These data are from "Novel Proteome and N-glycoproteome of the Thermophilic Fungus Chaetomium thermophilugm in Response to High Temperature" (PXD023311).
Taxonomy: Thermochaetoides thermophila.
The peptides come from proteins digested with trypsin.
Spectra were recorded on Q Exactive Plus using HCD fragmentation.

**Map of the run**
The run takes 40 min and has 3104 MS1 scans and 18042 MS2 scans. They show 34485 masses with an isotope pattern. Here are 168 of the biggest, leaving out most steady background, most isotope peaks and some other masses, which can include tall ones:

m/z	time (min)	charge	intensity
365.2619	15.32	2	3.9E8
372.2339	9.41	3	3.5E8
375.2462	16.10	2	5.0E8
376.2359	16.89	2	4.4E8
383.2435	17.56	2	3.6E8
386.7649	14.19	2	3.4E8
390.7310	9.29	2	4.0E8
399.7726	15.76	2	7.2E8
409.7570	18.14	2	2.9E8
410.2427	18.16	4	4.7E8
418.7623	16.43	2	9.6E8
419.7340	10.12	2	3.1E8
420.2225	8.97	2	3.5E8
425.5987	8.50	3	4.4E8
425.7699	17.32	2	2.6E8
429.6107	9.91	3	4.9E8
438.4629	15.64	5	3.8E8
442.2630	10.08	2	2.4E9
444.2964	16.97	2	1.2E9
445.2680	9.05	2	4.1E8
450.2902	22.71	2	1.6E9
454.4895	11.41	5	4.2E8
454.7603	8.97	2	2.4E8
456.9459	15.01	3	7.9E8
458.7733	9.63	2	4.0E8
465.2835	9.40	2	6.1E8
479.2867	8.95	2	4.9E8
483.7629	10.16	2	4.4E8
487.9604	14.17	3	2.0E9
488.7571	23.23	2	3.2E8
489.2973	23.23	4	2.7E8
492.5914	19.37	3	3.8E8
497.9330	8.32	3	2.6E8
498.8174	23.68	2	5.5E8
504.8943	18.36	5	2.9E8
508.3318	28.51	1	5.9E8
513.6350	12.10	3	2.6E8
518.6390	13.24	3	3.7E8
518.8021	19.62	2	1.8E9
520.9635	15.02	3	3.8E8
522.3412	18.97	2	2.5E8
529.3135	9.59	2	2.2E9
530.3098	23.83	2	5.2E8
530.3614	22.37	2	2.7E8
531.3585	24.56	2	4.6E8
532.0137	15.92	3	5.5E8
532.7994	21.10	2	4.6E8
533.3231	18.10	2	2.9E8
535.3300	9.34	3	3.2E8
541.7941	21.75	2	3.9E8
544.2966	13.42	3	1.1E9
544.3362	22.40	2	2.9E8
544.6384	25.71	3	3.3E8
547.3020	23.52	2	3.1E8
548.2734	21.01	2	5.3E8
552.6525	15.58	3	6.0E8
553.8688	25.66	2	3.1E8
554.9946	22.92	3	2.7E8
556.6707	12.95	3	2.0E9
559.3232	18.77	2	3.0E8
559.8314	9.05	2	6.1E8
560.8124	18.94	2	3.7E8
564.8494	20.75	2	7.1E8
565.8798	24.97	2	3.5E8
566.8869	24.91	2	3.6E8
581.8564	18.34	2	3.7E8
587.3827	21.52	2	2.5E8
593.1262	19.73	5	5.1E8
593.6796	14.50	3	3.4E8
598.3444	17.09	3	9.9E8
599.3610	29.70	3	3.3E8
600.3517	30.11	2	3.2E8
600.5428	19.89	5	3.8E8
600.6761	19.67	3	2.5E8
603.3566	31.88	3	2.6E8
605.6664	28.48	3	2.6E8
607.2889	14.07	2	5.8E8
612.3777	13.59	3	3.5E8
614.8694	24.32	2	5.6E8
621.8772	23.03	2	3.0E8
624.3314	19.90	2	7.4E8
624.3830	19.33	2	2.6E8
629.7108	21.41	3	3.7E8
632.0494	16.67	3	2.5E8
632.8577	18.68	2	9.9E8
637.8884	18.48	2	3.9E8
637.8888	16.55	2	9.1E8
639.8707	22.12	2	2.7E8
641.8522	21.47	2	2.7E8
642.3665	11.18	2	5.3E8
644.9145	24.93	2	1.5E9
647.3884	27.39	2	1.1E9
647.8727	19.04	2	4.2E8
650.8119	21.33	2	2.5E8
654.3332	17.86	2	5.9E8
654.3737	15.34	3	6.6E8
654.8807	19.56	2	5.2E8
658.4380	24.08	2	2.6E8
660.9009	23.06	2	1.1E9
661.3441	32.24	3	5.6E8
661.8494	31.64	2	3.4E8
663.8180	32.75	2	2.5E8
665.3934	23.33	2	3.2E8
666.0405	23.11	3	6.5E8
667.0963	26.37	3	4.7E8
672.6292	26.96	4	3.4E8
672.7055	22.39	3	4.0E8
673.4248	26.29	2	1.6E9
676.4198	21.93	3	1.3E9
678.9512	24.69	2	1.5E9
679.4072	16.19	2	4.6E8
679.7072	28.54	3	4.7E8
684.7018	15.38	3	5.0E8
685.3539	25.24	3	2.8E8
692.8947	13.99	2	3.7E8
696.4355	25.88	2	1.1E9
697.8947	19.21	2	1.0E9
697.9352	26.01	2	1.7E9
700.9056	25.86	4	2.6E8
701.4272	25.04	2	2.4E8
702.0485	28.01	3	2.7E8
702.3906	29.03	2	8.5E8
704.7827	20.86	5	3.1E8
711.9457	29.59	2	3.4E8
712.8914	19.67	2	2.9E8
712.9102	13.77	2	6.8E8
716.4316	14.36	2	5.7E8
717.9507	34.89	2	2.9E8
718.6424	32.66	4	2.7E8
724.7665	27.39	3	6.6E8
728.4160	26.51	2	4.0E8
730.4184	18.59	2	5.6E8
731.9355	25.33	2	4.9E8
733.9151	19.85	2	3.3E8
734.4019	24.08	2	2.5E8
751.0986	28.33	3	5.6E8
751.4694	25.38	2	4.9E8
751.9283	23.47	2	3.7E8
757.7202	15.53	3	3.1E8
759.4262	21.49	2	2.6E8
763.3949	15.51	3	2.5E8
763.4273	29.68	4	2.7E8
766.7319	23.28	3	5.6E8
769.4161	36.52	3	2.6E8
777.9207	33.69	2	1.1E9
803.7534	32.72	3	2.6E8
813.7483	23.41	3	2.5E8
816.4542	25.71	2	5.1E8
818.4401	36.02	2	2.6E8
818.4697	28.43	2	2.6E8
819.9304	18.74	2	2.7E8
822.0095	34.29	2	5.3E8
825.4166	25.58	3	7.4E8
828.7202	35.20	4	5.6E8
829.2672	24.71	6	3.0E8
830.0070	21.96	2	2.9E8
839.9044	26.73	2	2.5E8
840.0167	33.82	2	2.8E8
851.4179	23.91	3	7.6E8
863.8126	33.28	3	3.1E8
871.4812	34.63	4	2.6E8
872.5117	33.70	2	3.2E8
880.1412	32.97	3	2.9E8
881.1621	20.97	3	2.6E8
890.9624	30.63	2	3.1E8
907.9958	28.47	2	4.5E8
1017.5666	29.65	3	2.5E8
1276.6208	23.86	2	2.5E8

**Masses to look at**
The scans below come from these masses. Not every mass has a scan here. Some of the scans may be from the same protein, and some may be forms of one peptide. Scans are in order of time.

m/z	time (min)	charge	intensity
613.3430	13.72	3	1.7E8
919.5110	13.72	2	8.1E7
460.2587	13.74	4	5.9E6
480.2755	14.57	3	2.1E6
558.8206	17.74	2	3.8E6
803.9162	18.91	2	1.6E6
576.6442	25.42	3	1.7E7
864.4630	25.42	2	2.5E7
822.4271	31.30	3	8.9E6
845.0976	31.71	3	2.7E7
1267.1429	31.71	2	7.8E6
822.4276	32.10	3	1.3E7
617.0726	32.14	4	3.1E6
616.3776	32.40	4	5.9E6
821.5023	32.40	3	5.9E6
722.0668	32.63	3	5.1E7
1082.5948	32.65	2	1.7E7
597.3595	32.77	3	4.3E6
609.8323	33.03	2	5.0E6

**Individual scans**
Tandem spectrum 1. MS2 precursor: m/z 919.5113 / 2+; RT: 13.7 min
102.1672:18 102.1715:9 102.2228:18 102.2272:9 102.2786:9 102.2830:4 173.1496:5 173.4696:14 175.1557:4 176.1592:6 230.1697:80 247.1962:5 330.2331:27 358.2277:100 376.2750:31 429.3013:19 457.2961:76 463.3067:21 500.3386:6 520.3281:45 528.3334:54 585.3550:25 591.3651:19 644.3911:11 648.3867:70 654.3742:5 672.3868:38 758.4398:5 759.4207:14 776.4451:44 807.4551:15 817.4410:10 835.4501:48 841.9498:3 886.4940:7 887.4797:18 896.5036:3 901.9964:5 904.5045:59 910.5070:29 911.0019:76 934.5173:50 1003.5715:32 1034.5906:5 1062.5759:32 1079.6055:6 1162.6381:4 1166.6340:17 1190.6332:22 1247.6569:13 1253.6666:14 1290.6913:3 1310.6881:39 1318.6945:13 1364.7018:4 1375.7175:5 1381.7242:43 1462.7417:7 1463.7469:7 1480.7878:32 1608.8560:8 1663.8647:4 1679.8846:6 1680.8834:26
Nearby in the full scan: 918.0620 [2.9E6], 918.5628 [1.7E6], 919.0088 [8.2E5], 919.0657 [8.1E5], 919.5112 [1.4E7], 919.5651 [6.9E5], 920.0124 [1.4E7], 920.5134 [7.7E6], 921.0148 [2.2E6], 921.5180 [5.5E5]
Peak identities:
ion	m/z
y1	376.2750
y2	463.3067
y3	520.3281
y4	591.3651
y5	648.3867
y6	776.4451
y7	904.5045
y8	1003.5715
y9	1166.6340
y10	1253.6666
y11	1310.6881
y12	1381.7242
y13	1480.7878
b1	358.2277
b2	457.2961
b3	528.3334
b4	585.3550
b5	672.3868
b6	835.4501
b7	934.5173
b8	1062.5759
b9	1190.6332
b10	1247.6569
b11	1318.6945
b12	1375.7175
b13	1462.7417
y6-H2O	758.4398
y6-NH3	759.4207
y7-H2O	886.4940
y7-NH3	887.4797
y12-NH3	1364.7018
b5-H2O	654.3742
b6-H2O	817.4410
a1	330.2331
a2	429.3013
a3	500.3386
a5	644.3911
a6	807.4551
a9	1162.6381
a11	1290.6913
precursor-H2O²⁺	910.5070
precursor-NH3²⁺	911.0019
intact tag	230.1697
b13 iso1	1463.7469
Proposed peptides:
* [TMT6plex]-QVAGSYVQQGAGSK[TMT6plex], probability 99%
Protein: Rab GDP dissociation inhibitor (CTHT_0029670, G0S8F2, Chaetomium thermophilum)

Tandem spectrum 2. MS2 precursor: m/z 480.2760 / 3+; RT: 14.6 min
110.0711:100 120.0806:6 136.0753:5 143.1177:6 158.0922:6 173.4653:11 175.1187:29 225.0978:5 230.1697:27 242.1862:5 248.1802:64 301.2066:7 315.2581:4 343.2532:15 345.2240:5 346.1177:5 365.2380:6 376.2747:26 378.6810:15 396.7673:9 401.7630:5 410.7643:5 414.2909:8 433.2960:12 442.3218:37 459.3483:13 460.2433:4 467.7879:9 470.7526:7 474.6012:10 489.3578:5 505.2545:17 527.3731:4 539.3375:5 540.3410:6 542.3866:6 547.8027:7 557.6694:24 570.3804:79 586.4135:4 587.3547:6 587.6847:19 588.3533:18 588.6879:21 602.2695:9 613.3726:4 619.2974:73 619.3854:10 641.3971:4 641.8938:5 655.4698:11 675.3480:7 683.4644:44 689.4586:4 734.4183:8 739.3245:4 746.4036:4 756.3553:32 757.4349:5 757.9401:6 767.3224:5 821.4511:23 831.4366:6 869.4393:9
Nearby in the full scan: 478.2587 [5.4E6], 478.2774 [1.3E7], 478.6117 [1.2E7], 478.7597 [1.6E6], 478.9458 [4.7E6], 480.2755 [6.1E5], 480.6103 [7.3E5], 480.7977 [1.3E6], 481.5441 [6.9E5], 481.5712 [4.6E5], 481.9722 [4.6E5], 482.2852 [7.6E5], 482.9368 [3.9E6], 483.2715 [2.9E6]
Peak identities:
ion	m/z
y1	175.1187
y3	345.2240
y4	505.2545
y5	619.2974
y6	756.3553
y6²⁺	378.6810
y7	869.4393
b1	343.2532
b2	442.3218
b3	570.3804
b4	683.4644
b5²⁺	410.7643
b6²⁺	467.7879
b7²⁺	547.8027
y1-NH3	158.0922
y5-NH3	602.2695
y6-NH3	739.3245
b5-H2O²⁺	401.7630
a1	315.2581
a3	542.3866
a4	655.4698
precursor-NH3³⁺	474.6012
NC[Carbamidomethyl]A internal	346.1177
imm. H	110.0711
intact tag	230.1697
Proposed peptides:
* [TMT6plex]-LVQLHNC[Carbamidomethyl]AVR, probability 99%
Protein: Uncharacterized protein (CTHT_0061150, G0SF84, Chaetomium thermophilum)

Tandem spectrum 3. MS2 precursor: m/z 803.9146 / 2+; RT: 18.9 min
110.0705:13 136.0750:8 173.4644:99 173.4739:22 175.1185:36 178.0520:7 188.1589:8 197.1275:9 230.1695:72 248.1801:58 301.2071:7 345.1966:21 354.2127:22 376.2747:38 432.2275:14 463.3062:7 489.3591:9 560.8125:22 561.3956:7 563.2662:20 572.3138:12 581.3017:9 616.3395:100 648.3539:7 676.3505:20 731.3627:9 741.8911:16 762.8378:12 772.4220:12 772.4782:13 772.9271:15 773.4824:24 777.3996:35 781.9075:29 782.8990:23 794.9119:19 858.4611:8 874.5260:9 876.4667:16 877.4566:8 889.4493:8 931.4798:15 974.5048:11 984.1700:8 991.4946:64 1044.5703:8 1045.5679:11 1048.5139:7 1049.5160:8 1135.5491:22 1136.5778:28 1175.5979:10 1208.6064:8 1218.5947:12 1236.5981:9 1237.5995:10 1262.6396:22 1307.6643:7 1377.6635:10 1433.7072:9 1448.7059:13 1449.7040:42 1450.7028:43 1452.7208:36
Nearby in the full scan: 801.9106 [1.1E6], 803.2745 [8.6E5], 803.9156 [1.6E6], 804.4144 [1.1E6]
Peak identities:
ion	m/z
y1	175.1185
y6	616.3395
y7	731.3627
y9	931.4798
y10	1044.5703
y11	1175.5979
y12	1262.6396
b1	345.1966
b2	432.2275
b3	563.2662
b4	676.3505
b5	777.3996
b6	876.4667
b7	991.4946
b8	1048.5139
b9	1135.5491
b10	1236.5981
y3-NH3	354.2127
b6-H2O	858.4611
b10-H2O	1218.5947
a4	648.3539
a10	1208.6064
precursor-H2O²⁺	794.9119
intact tag	230.1695
b8 iso1	1049.5160
b10 iso1	1237.5995
Proposed peptides:
* [TMT6plex]-DSMLTVDGSTPVR, probability 99%
Protein: Uncharacterized protein (CTHT_0061150, G0SF84, Chaetomium thermophilum)

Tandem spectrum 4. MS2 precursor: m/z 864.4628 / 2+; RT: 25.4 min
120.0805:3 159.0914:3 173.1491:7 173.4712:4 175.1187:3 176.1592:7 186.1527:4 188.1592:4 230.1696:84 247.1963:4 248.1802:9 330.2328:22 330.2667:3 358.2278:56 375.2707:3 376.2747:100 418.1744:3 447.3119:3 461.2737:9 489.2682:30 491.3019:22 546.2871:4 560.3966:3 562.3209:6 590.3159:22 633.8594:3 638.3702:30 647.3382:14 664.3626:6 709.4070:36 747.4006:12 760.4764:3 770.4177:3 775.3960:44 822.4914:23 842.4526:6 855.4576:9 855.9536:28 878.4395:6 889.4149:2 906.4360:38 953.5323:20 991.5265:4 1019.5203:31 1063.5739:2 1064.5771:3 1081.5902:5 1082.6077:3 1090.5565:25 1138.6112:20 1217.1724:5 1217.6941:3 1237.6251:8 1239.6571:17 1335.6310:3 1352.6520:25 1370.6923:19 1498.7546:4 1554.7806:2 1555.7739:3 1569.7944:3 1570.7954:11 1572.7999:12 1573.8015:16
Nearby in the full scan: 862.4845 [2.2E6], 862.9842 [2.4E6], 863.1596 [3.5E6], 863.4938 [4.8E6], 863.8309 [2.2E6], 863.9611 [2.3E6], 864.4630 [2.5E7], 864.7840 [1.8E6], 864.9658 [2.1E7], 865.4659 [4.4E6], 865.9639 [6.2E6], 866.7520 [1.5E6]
Peak identities:
ion	m/z
y1	376.2747
y2	491.3019
y3	638.3702
y4	709.4070
y5	822.4914
y6	953.5323
y7	1081.5902
y8	1138.6112
y9	1239.6571
y10	1370.6923
b1	358.2278
b2	489.2682
b3	590.3159
b4	647.3382
b5	775.3960
b6	906.4360
b7	1019.5203
b8	1090.5565
b9	1237.6251
b10	1352.6520
y7-H2O	1063.5739
b6-NH3	889.4149
b10-NH3	1335.6310
a1	330.2328
a2	461.2737
a3	562.3209
a5	747.4006
a6	878.4395
a7	991.5265
precursor-H2O²⁺	855.4576
precursor-NH3²⁺	855.9536
MTGQ internal	418.1744
imm. F	120.0805
intact tag	230.1696
Proposed peptides:
* [TMT6plex]-QMTGQMLAFDK[TMT6plex], probability 99%
Protein: Sm protein B (CTHT_0072980, G0SHQ3, Chaetomium thermophilum)

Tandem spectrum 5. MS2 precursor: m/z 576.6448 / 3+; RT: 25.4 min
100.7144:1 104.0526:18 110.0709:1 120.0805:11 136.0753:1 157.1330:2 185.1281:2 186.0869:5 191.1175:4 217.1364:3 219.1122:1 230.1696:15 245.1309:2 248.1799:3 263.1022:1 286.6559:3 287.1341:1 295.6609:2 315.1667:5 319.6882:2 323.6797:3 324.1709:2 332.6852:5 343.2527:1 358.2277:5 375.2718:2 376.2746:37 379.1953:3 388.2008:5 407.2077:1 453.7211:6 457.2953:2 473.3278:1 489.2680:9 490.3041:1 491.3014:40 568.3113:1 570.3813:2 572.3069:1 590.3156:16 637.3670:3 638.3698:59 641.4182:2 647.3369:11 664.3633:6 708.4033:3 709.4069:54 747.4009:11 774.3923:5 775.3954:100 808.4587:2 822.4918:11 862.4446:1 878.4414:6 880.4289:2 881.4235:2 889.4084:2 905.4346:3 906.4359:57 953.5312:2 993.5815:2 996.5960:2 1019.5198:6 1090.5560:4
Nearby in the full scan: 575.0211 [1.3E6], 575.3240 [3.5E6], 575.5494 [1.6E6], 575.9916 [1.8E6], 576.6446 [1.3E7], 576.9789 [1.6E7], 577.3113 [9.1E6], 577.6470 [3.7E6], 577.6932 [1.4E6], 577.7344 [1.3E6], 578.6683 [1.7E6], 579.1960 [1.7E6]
Same neutral mass as scan 4, in a different charge state and at about the same time. Shared peaks include that scan's b7, b8, y1, y2, y3, y4, y5 and y6.
Peak identities:
ion	m/z
y1	376.2746
y2	491.3014
y3	638.3698
y3²⁺	319.6882
y4	709.4069
y5	822.4918
y6	953.5312
b1	358.2277
b2	489.2680
b3	590.3156
b4	647.3369
b5	775.3954
b6	906.4359
b7	1019.5198
b8	1090.5560
b3-H2O	572.3069
b6-NH3	889.4084
a5	747.4009
a6	878.4414
LA-CO internal	157.1330
LA internal	185.1281
GQ internal	186.0869
AF-CO internal	191.1175
ML-CO internal	217.1364
AF internal	219.1122
ML internal	245.1309
FD internal	263.1022
TGQ internal	287.1341
imm. M	104.0526
imm. F	120.0805
intact tag	230.1696
Proposed peptides:
* [TMT6plex]-QMTGQMLAFDK[TMT6plex], probability 99%
Protein: Sm protein B (CTHT_0072980, G0SHQ3, Chaetomium thermophilum)

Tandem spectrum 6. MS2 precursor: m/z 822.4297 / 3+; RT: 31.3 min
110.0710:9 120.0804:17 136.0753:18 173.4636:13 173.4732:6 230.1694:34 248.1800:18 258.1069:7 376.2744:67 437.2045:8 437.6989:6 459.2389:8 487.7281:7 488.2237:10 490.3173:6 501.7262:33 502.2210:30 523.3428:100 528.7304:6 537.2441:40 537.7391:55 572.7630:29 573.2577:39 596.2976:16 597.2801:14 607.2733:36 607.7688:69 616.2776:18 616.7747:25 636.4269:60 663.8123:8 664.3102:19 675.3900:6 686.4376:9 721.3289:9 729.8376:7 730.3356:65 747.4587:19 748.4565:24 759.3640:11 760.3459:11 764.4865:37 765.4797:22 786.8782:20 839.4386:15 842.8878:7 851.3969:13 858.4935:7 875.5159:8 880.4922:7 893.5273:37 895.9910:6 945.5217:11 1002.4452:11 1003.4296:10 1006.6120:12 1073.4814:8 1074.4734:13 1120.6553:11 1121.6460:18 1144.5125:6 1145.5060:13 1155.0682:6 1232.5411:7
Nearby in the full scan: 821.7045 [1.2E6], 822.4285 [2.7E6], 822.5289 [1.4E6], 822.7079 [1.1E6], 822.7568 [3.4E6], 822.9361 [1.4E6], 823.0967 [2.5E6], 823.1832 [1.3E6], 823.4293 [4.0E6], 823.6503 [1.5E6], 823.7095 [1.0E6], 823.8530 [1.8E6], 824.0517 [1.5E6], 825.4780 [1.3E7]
Peak identities:
ion	m/z
y1	376.2744
y2	523.3428
y3	636.4269
y4	764.4865
y5	893.5273
y6	1006.6120
y7	1120.6553
b3	597.2801
b4	760.3459
b6²⁺	437.6989
b7	1003.4296
b7²⁺	502.2210
b8	1074.4734
b8²⁺	537.7391
b9	1145.5060
b9²⁺	573.2577
b10	1232.5411
b10²⁺	616.7747
b12²⁺	730.3356
b13²⁺	786.8782
b14²⁺	851.3969
y4-NH3	747.4587
y5-H2O	875.5159
b8-H2O²⁺	528.7304
b10-H2O²⁺	607.7688
b11-H2O²⁺	664.3102
b12-H2O²⁺	721.3289
b14-NH3²⁺	842.8878
EQ internal	258.1069
imm. H	110.0710
imm. F	120.0804
imm. Y	136.0753
intact tag	230.1694
Proposed peptides:
* [TMT6plex]-N[Deamidated]DHYGGEAASLNLEQLFK[TMT6plex], probability 45%
* [TMT6plex]-NDHYGGEAASLN[Deamidated]LEQLFK[TMT6plex], probability 10%
Same sequence; the site is what is uncertain.
Protein: Rab GDP dissociation inhibitor (CTHT_0029670, G0S8F2, Chaetomium thermophilum), if the peptide is right

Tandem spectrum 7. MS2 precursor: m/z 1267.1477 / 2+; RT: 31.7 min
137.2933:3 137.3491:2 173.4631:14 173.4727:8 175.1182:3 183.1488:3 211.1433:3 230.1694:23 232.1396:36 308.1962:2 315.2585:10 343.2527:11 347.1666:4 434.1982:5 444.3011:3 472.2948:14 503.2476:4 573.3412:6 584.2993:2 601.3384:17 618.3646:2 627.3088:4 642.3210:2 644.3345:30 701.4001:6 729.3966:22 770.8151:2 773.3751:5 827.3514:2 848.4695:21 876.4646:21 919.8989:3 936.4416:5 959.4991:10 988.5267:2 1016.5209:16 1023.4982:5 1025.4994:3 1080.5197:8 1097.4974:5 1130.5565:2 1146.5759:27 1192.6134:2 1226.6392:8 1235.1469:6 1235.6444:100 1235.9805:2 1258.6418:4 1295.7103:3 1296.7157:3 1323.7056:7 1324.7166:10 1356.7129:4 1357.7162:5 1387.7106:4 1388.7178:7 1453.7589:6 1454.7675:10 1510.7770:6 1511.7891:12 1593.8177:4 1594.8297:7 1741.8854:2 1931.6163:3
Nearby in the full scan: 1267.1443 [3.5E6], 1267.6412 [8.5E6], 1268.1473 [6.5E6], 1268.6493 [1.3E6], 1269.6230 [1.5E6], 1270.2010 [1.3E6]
Peak identities:
ion	m/z
y1	175.1182
y2	232.1396
y3	347.1666
y4	434.1982
y6	644.3345
y7	773.3751
y8	936.4416
y10	1146.5759
y12	1356.7129
y13	1453.7589
y14	1510.7770
b1	343.2527
b2	472.2948
b3	601.3384
b4	729.3966
b5	876.4646
b6	1023.4982
b7	1080.5197
b10	1387.7106
y6-NH3	627.3088
y15-CH4SO	1593.8177
b6-CH4SO	959.4991
b7-CH4SO	1016.5209
b10-CH4SO	1323.7056
a1	315.2585
a2	444.3011
a3	573.3412
a4	701.4001
a5	848.4695
precursor-CH4SO²⁺	1235.1469
PI-CO internal	183.1488
PI internal	211.1433
PPI internal	308.1962
PLYE internal	503.2476
intact tag	230.1694
b10-CH4SO iso1	1324.7166
y12 iso1	1357.7162
b10 iso1	1388.7178
y13 iso1	1454.7675
y14 iso1	1511.7891
y15-CH4SO iso1	1594.8297
Proposed peptides:
* [TMT6plex]-IEEQFM[Oxidation]GPPIPLYEPISDGR, probability 99%
Protein: Rab GDP dissociation inhibitor (CTHT_0029670, G0S8F2, Chaetomium thermophilum)

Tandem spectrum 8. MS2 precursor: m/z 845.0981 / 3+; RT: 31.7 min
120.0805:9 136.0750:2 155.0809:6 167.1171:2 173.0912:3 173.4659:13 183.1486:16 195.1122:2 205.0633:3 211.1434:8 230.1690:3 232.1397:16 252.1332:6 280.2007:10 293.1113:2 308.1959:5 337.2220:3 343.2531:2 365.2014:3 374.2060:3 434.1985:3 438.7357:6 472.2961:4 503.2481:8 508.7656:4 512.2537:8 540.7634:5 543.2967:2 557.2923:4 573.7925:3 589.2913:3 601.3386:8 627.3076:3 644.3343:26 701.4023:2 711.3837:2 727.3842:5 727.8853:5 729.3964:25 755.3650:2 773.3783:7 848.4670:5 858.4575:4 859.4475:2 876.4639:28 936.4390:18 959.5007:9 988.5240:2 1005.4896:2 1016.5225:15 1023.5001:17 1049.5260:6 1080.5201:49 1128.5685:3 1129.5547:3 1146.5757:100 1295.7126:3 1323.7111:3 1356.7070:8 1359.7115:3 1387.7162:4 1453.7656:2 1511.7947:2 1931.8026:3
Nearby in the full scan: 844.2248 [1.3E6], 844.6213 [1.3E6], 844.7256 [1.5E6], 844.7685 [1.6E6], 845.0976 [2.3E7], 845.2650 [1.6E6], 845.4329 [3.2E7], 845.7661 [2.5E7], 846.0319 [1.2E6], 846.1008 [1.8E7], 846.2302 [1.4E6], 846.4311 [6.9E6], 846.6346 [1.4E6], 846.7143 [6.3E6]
The same neutral mass as scan 7, in a different charge state and at about the same time. Shared peaks include that scan's y2, y4, y6, y7, y8, y10, y12 and y13.
Peak identities:
ion	m/z
y2	232.1397
y4	434.1985
y6	644.3343
y7	773.3783
y8	936.4390
y9	1049.5260
y10	1146.5757
y10²⁺	573.7925
y12	1356.7070
y13	1453.7656
y13²⁺	727.3842
b1	343.2531
b2	472.2961
b3	601.3386
b4	729.3964
b5	876.4639
b6	1023.5001
b7	1080.5201
b10	1387.7162
y6-NH3	627.3076
y7-H2O	755.3650
y10-H2O	1128.5685
y10-NH3	1129.5547
b4-H2O	711.3837
b5-H2O	858.4575
b6-CH4SO	959.5007
b6-H2O	1005.4896
b7-CH4SO	1016.5225
b10-CH4SO	1323.7111
a4	701.4023
a5	848.4670
a10	1359.7115
GP internal	155.0809
PP-CO internal	167.1171
PI-CO internal	183.1486
PP internal	195.1122
M[Oxidation]G internal	205.0633
PI internal	211.1434
GPP internal	252.1332
YE internal	293.1113
PPI internal	308.1959
PLY internal	374.2060
PLYE internal	503.2481
imm. F	120.0805
imm. Y	136.0750
intact tag	230.1690
y13²⁺ iso1	727.8853
Proposed peptides:
* [TMT6plex]-IEEQFM[Oxidation]GPPIPLYEPISDGR, probability 99%
Protein: Rab GDP dissociation inhibitor (CTHT_0029670, G0S8F2, Chaetomium thermophilum)

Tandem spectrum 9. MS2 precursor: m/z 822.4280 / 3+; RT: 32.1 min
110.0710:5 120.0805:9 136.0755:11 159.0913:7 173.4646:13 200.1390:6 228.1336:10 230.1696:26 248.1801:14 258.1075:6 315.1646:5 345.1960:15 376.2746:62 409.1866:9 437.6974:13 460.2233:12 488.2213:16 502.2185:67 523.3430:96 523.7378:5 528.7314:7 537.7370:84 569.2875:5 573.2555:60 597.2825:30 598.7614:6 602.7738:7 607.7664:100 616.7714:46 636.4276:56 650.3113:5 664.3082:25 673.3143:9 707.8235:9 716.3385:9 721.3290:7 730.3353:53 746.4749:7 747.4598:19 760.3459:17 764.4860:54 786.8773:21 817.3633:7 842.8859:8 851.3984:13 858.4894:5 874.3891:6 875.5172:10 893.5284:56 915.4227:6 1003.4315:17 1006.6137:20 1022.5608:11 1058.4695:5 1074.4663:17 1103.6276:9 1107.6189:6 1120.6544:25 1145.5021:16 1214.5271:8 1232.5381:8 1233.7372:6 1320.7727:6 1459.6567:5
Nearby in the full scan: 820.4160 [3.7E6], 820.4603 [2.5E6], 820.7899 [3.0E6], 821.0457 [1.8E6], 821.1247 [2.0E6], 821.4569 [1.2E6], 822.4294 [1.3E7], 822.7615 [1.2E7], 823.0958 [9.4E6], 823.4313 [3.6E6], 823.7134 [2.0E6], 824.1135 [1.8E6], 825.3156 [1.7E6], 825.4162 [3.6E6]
Peak identities:
ion	m/z
y1	376.2746
y2	523.3430
y3	636.4276
y4	764.4860
y5	893.5284
y6	1006.6137
y7	1120.6544
y8	1233.7372
y9	1320.7727
b1	345.1960
b2	460.2233
b3	597.2825
b4	760.3459
b5	817.3633
b5²⁺	409.1866
b6	874.3891
b6²⁺	437.6974
b7	1003.4315
b7²⁺	502.2185
b8	1074.4663
b8²⁺	537.7370
b9	1145.5021
b9²⁺	573.2555
b10	1232.5381
b10²⁺	616.7714
b11²⁺	673.3143
b12	1459.6567
b12²⁺	730.3353
b13²⁺	786.8773
b14²⁺	851.3984
b15²⁺	915.4227
y4-H2O	746.4749
y4-NH3	747.4598
y5-H2O	875.5172
y7-NH3	1103.6276
b8-H2O²⁺	528.7314
b10-H2O	1214.5271
b10-H2O²⁺	607.7664
b11-H2O²⁺	664.3082
b12-H2O²⁺	721.3290
b14-NH3²⁺	842.8859
a3	569.2875
LN-CO internal	200.1390
LN internal	228.1336
EQ internal	258.1075
SLN internal	315.1646
imm. H	110.0710
imm. F	120.0805
imm. Y	136.0755
intact tag	230.1696
Proposed peptides:
* [TMT6plex]-N[Deamidated]DHYGGEAASLNLEQLFK[TMT6plex], probability 99%
Protein: Rab GDP dissociation inhibitor (CTHT_0029670, G0S8F2, Chaetomium thermophilum)

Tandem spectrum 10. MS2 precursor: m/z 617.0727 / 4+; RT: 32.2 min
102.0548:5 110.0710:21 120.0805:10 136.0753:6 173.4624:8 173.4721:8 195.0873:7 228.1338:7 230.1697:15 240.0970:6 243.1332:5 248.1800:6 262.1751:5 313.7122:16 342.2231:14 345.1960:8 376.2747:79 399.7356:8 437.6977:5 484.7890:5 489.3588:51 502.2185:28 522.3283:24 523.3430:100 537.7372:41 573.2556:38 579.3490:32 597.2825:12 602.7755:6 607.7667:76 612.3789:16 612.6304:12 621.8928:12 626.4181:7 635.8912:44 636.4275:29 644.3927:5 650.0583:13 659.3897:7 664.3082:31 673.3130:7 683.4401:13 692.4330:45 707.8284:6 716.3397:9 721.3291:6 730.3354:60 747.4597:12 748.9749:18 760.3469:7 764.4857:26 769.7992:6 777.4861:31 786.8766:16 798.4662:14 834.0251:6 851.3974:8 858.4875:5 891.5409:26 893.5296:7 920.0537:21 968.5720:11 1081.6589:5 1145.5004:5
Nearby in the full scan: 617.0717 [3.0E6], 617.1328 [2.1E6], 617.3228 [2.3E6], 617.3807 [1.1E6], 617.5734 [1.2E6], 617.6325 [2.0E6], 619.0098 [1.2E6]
Same neutral mass as scan 9, in a different charge state and at about the same time. Recurring here: scan 9's b12²⁺, b13²⁺, b14²⁺, y1, y2, y3, y4 and y5.
Peak identities:
ion	m/z
y1	376.2747
y2	523.3430
y2²⁺	262.1751
y3	636.4275
y4	764.4857
y5	893.5296
b1	345.1960
b3	597.2825
b4	760.3469
b6²⁺	437.6977
b7²⁺	502.2185
b8²⁺	537.7372
b9	1145.5004
b9²⁺	573.2556
b11²⁺	673.3130
b12²⁺	730.3354
b13²⁺	786.8766
b14²⁺	851.3974
y4-NH3	747.4597
b10-H2O²⁺	607.7667
b11-H2O²⁺	664.3082
b12-H2O²⁺	721.3291
LN internal	228.1338
LE internal	243.1332
imm. E	102.0548
imm. H	110.0710
imm. F	120.0805
imm. Y	136.0753
intact tag	230.1697
Proposed peptides:
* [TMT6plex]-N[Deamidated]DHYGGEAASLNLEQLFK[TMT6plex], probability 99%
Protein: Rab GDP dissociation inhibitor (CTHT_0029670, G0S8F2, Chaetomium thermophilum)

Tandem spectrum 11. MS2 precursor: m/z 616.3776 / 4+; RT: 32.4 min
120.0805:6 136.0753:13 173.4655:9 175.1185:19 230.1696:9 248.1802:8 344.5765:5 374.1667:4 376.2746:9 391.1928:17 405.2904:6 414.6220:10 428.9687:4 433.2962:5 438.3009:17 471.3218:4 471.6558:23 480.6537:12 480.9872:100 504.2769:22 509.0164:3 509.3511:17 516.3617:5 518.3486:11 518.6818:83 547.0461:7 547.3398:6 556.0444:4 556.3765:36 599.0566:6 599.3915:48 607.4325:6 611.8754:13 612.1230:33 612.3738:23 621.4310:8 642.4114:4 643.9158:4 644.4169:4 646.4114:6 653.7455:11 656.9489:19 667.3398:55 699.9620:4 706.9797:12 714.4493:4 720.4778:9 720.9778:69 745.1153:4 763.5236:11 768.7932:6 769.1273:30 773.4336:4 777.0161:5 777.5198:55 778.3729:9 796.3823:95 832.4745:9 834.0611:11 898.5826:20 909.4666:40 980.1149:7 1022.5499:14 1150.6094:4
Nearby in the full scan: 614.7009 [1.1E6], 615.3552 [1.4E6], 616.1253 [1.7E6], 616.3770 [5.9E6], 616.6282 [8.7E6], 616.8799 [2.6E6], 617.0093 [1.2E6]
Peak identities:
ion	m/z
y1	175.1185
y3	391.1928
y4	504.2769
y5	667.3398
y6	796.3823
y7	909.4666
y8	1022.5499
y9	1150.6094
b3²⁺	516.3617
b3³⁺	344.5765
b5²⁺	621.4310
b5³⁺	414.6220
b6²⁺	656.9489
b6³⁺	438.3009
b7²⁺	720.9778
b7³⁺	480.9872
b8²⁺	777.5198
b8³⁺	518.6818
b9²⁺	834.0611
b9³⁺	556.3765
b10²⁺	898.5826
b10³⁺	599.3915
b11²⁺	980.1149
b11³⁺	653.7455
y3-NH3	374.1667
y6-H2O	778.3729
precursor-H2O⁴⁺	611.8754
precursor-NH3⁴⁺	612.1230
imm. Y	136.0753
intact tag	230.1696
precursor-NH3⁴⁺ iso1	612.3738
Proposed peptides:
* [TMT6plex]-SK[TMT6plex]K[TMT6plex]PIAQLIEYLSER, probability 99%
Protein: Protein BCP1 (CTHT_0034510, G0S6D3, Chaetomium thermophilum)

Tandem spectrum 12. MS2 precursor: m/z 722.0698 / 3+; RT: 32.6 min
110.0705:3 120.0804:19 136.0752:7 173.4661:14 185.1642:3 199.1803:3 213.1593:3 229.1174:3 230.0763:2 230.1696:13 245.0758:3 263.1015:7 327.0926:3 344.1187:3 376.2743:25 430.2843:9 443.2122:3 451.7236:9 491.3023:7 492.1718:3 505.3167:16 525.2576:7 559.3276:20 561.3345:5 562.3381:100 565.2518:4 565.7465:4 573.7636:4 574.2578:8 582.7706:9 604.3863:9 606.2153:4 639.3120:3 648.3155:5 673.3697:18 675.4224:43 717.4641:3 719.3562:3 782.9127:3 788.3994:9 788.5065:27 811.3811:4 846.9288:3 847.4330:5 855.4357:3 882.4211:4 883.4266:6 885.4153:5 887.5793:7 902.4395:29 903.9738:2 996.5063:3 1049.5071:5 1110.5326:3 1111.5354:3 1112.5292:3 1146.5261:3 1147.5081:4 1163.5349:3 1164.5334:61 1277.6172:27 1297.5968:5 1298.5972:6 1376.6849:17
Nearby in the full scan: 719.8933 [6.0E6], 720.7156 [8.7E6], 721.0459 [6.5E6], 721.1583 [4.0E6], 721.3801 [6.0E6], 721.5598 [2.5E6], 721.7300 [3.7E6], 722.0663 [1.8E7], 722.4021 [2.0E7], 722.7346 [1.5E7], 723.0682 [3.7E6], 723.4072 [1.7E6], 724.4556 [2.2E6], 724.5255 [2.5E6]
Peak identities:
ion	m/z
y1	376.2743
y2	505.3167
y3	562.3381
y4	675.4224
y5	788.5065
y6	887.5793
b2	430.2843
b3	559.3276
b4	673.3697
b5	788.3994
b6	902.4395
b7	1049.5071
b8	1164.5334
b9	1277.6172
b10	1376.6849
b6-NH3	885.4153
b8-H2O	1146.5261
b8-NH3	1147.5081
LV-CO internal	185.1642
LV internal	213.1593
DL internal	229.1174
NN[Deamidated] internal	230.0763
FD internal	263.1015
NN[Deamidated]N internal	344.1187
N[Deamidated]NFD internal	492.1718
imm. F	120.0804
intact tag	230.1696
Proposed peptides:
* [TMT6plex]-SLENN[Deamidated]NFDLVILGEK[TMT6plex], probability 90%
* [TMT6plex]-SLENNN[Deamidated]FDLVILGEK[TMT6plex], probability 5%
Same sequence; the site is what is uncertain.
Protein: ATP synthase subunit gamma (CTHT_0057740, G0SCM3, Chaetomium thermophilum)

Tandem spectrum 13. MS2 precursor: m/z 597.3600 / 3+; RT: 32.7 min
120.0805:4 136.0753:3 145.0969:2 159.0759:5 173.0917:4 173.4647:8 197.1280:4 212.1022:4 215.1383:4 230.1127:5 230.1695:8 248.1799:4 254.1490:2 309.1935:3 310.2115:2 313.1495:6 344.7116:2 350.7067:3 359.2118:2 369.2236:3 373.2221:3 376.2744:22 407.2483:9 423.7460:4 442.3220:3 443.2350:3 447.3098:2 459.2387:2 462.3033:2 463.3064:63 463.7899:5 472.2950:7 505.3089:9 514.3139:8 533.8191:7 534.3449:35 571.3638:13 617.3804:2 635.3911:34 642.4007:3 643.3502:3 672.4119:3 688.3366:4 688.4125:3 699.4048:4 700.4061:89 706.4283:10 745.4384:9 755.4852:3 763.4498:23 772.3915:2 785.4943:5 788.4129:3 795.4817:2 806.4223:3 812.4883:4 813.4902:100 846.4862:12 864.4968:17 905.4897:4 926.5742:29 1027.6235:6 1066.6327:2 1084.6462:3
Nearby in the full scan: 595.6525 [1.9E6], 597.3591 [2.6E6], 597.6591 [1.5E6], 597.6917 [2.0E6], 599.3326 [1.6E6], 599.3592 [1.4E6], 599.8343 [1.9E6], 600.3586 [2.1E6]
Peak identities:
ion	m/z
y1	376.2744
y2	463.3064
y3	534.3449
y4	635.3911
y5	706.4283
y6	763.4498
y7	864.4968
b1	359.2118
b2	472.2950
b3	571.3638
b4	700.4061
b5	813.4902
b6	926.5742
b7	1027.6235
b8	1084.6462
y4-H2O	617.3804
y4-H2O²⁺	309.1935
y5-H2O	688.4125
y5-H2O²⁺	344.7116
y6-H2O	745.4384
y6-H2O²⁺	373.2221
y7-H2O	846.4862
y7-H2O²⁺	423.7460
b5-H2O	795.4817
b8-H2O	1066.6327
a4	672.4119
a5	785.4943
AT-CO internal	145.0969
TG internal	159.0759
AT internal	173.0917
IT-H2O internal	197.1280
TGA-H2O internal	212.1022
IT internal	215.1383
TGA internal	230.1127
intact tag	230.1695
Proposed peptides:
* [TMT6plex]-ELVEIITGATASK[TMT6plex], probability 99%
Protein: ATP synthase subunit gamma (CTHT_0057740, G0SCM3, Chaetomium thermophilum)

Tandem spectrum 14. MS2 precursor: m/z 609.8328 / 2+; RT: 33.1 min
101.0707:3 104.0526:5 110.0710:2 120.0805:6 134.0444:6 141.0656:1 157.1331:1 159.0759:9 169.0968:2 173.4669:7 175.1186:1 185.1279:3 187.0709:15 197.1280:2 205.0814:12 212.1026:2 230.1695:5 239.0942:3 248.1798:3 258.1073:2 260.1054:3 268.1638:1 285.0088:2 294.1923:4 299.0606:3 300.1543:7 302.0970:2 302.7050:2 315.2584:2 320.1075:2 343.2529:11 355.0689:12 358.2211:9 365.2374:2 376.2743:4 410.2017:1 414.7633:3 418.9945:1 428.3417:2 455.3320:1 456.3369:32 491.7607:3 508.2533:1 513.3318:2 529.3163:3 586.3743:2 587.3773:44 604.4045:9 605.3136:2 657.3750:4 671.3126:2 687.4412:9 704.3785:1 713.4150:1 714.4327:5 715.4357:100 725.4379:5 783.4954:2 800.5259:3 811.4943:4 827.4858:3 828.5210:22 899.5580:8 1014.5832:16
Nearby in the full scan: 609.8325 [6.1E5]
Peak identities:
ion	m/z
y1	134.0444
y2	205.0814
y3	320.1075
b1	343.2529
b2	456.3369
b3	587.3773
b4	715.4357
b5	828.5210
b6	899.5580
b7	1014.5832
y2-H2O	187.0709
y3-H2O	302.0970
b5-NH3	811.4943
a1	315.2584
a2	428.3417
a4	687.4412
a5	800.5259
LA-CO internal	157.1331
LA internal	185.1279
ADA internal	258.1073
MQ internal	260.1054
LAD internal	300.1543
imm. Q	101.0707
imm. M	104.0526
intact tag	230.1695
Proposed peptides:
* [TMT6plex]-LIMQLADAD, probability 99%
Protein: non-specific serine/threonine protein kinase (CTHT_0051200, G0SDB6, Chaetomium thermophilum)

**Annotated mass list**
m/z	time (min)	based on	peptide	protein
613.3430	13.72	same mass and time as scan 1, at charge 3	[TMT6plex]-QVAGSYVQQGAGSK[TMT6plex]	Rab GDP dissociation inhibitor (G0S8F2)
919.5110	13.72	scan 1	[TMT6plex]-QVAGSYVQQGAGSK[TMT6plex]	Rab GDP dissociation inhibitor (G0S8F2)
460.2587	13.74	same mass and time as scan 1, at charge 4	[TMT6plex]-QVAGSYVQQGAGSK[TMT6plex]	Rab GDP dissociation inhibitor (G0S8F2)
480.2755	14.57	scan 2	[TMT6plex]-LVQLHNC[Carbamidomethyl]AVR	Uncharacterized protein (G0SF84)
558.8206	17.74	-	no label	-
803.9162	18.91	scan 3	[TMT6plex]-DSMLTVDGSTPVR	Uncharacterized protein (G0SF84)
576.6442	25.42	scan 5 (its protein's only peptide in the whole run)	[TMT6plex]-QMTGQMLAFDK[TMT6plex]	Sm protein B (G0SHQ3) (rests on one peptide)
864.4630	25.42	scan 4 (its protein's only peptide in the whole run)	[TMT6plex]-QMTGQMLAFDK[TMT6plex]	Sm protein B (G0SHQ3) (rests on one peptide)
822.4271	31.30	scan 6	[TMT6plex]-N[Deamidated]DHYGGEAASLNLEQLFK[TMT6plex] (only a guess)	Rab GDP dissociation inhibitor (G0S8F2), if the peptide is right
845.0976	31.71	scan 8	[TMT6plex]-IEEQFM[Oxidation]GPPIPLYEPISDGR	Rab GDP dissociation inhibitor (G0S8F2)
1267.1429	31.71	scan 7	[TMT6plex]-IEEQFM[Oxidation]GPPIPLYEPISDGR	Rab GDP dissociation inhibitor (G0S8F2)
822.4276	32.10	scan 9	[TMT6plex]-N[Deamidated]DHYGGEAASLNLEQLFK[TMT6plex]	Rab GDP dissociation inhibitor (G0S8F2)
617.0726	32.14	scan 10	[TMT6plex]-N[Deamidated]DHYGGEAASLNLEQLFK[TMT6plex]	Rab GDP dissociation inhibitor (G0S8F2)
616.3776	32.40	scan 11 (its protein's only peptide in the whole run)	[TMT6plex]-SK[TMT6plex]K[TMT6plex]PIAQLIEYLSER	Protein BCP1 (G0S6D3) (rests on one peptide)
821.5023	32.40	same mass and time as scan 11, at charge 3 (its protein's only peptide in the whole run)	[TMT6plex]-SK[TMT6plex]K[TMT6plex]PIAQLIEYLSER	Protein BCP1 (G0S6D3) (rests on one peptide)
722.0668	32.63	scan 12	[TMT6plex]-SLENN[Deamidated]NFDLVILGEK[TMT6plex] (site uncertain)	ATP synthase subunit gamma (G0SCM3)
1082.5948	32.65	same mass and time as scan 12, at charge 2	[TMT6plex]-SLENN[Deamidated]NFDLVILGEK[TMT6plex] (site uncertain)	ATP synthase subunit gamma (G0SCM3)
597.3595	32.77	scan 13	[TMT6plex]-ELVEIITGATASK[TMT6plex]	ATP synthase subunit gamma (G0SCM3)
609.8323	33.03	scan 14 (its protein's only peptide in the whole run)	[TMT6plex]-LIMQLADAD	non-specific serine/threonine protein kinase (G0SDB6) (rests on one peptide)

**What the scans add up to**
- Scans 1, 7, 8, 9 and 10: 3 peptides of Rab GDP dissociation inhibitor (CTHT_0029670, G0S8F2, Chaetomium thermophilum). These scans cover residues 40-57, 110-123 and 397-416 of its 465 residues. Scan 6 may belong here too.
- Scans 2 and 3: 2 peptides of Uncharacterized protein (CTHT_0061150, G0SF84, Chaetomium thermophilum). These scans cover residues 73-85 and 503-512 of its 633 residues.
- Scans 12 and 13: 2 peptides of ATP synthase subunit gamma (CTHT_0057740, G0SCM3, Chaetomium thermophilum). These scans cover residues 121-135 and 284-296 of its 298 residues.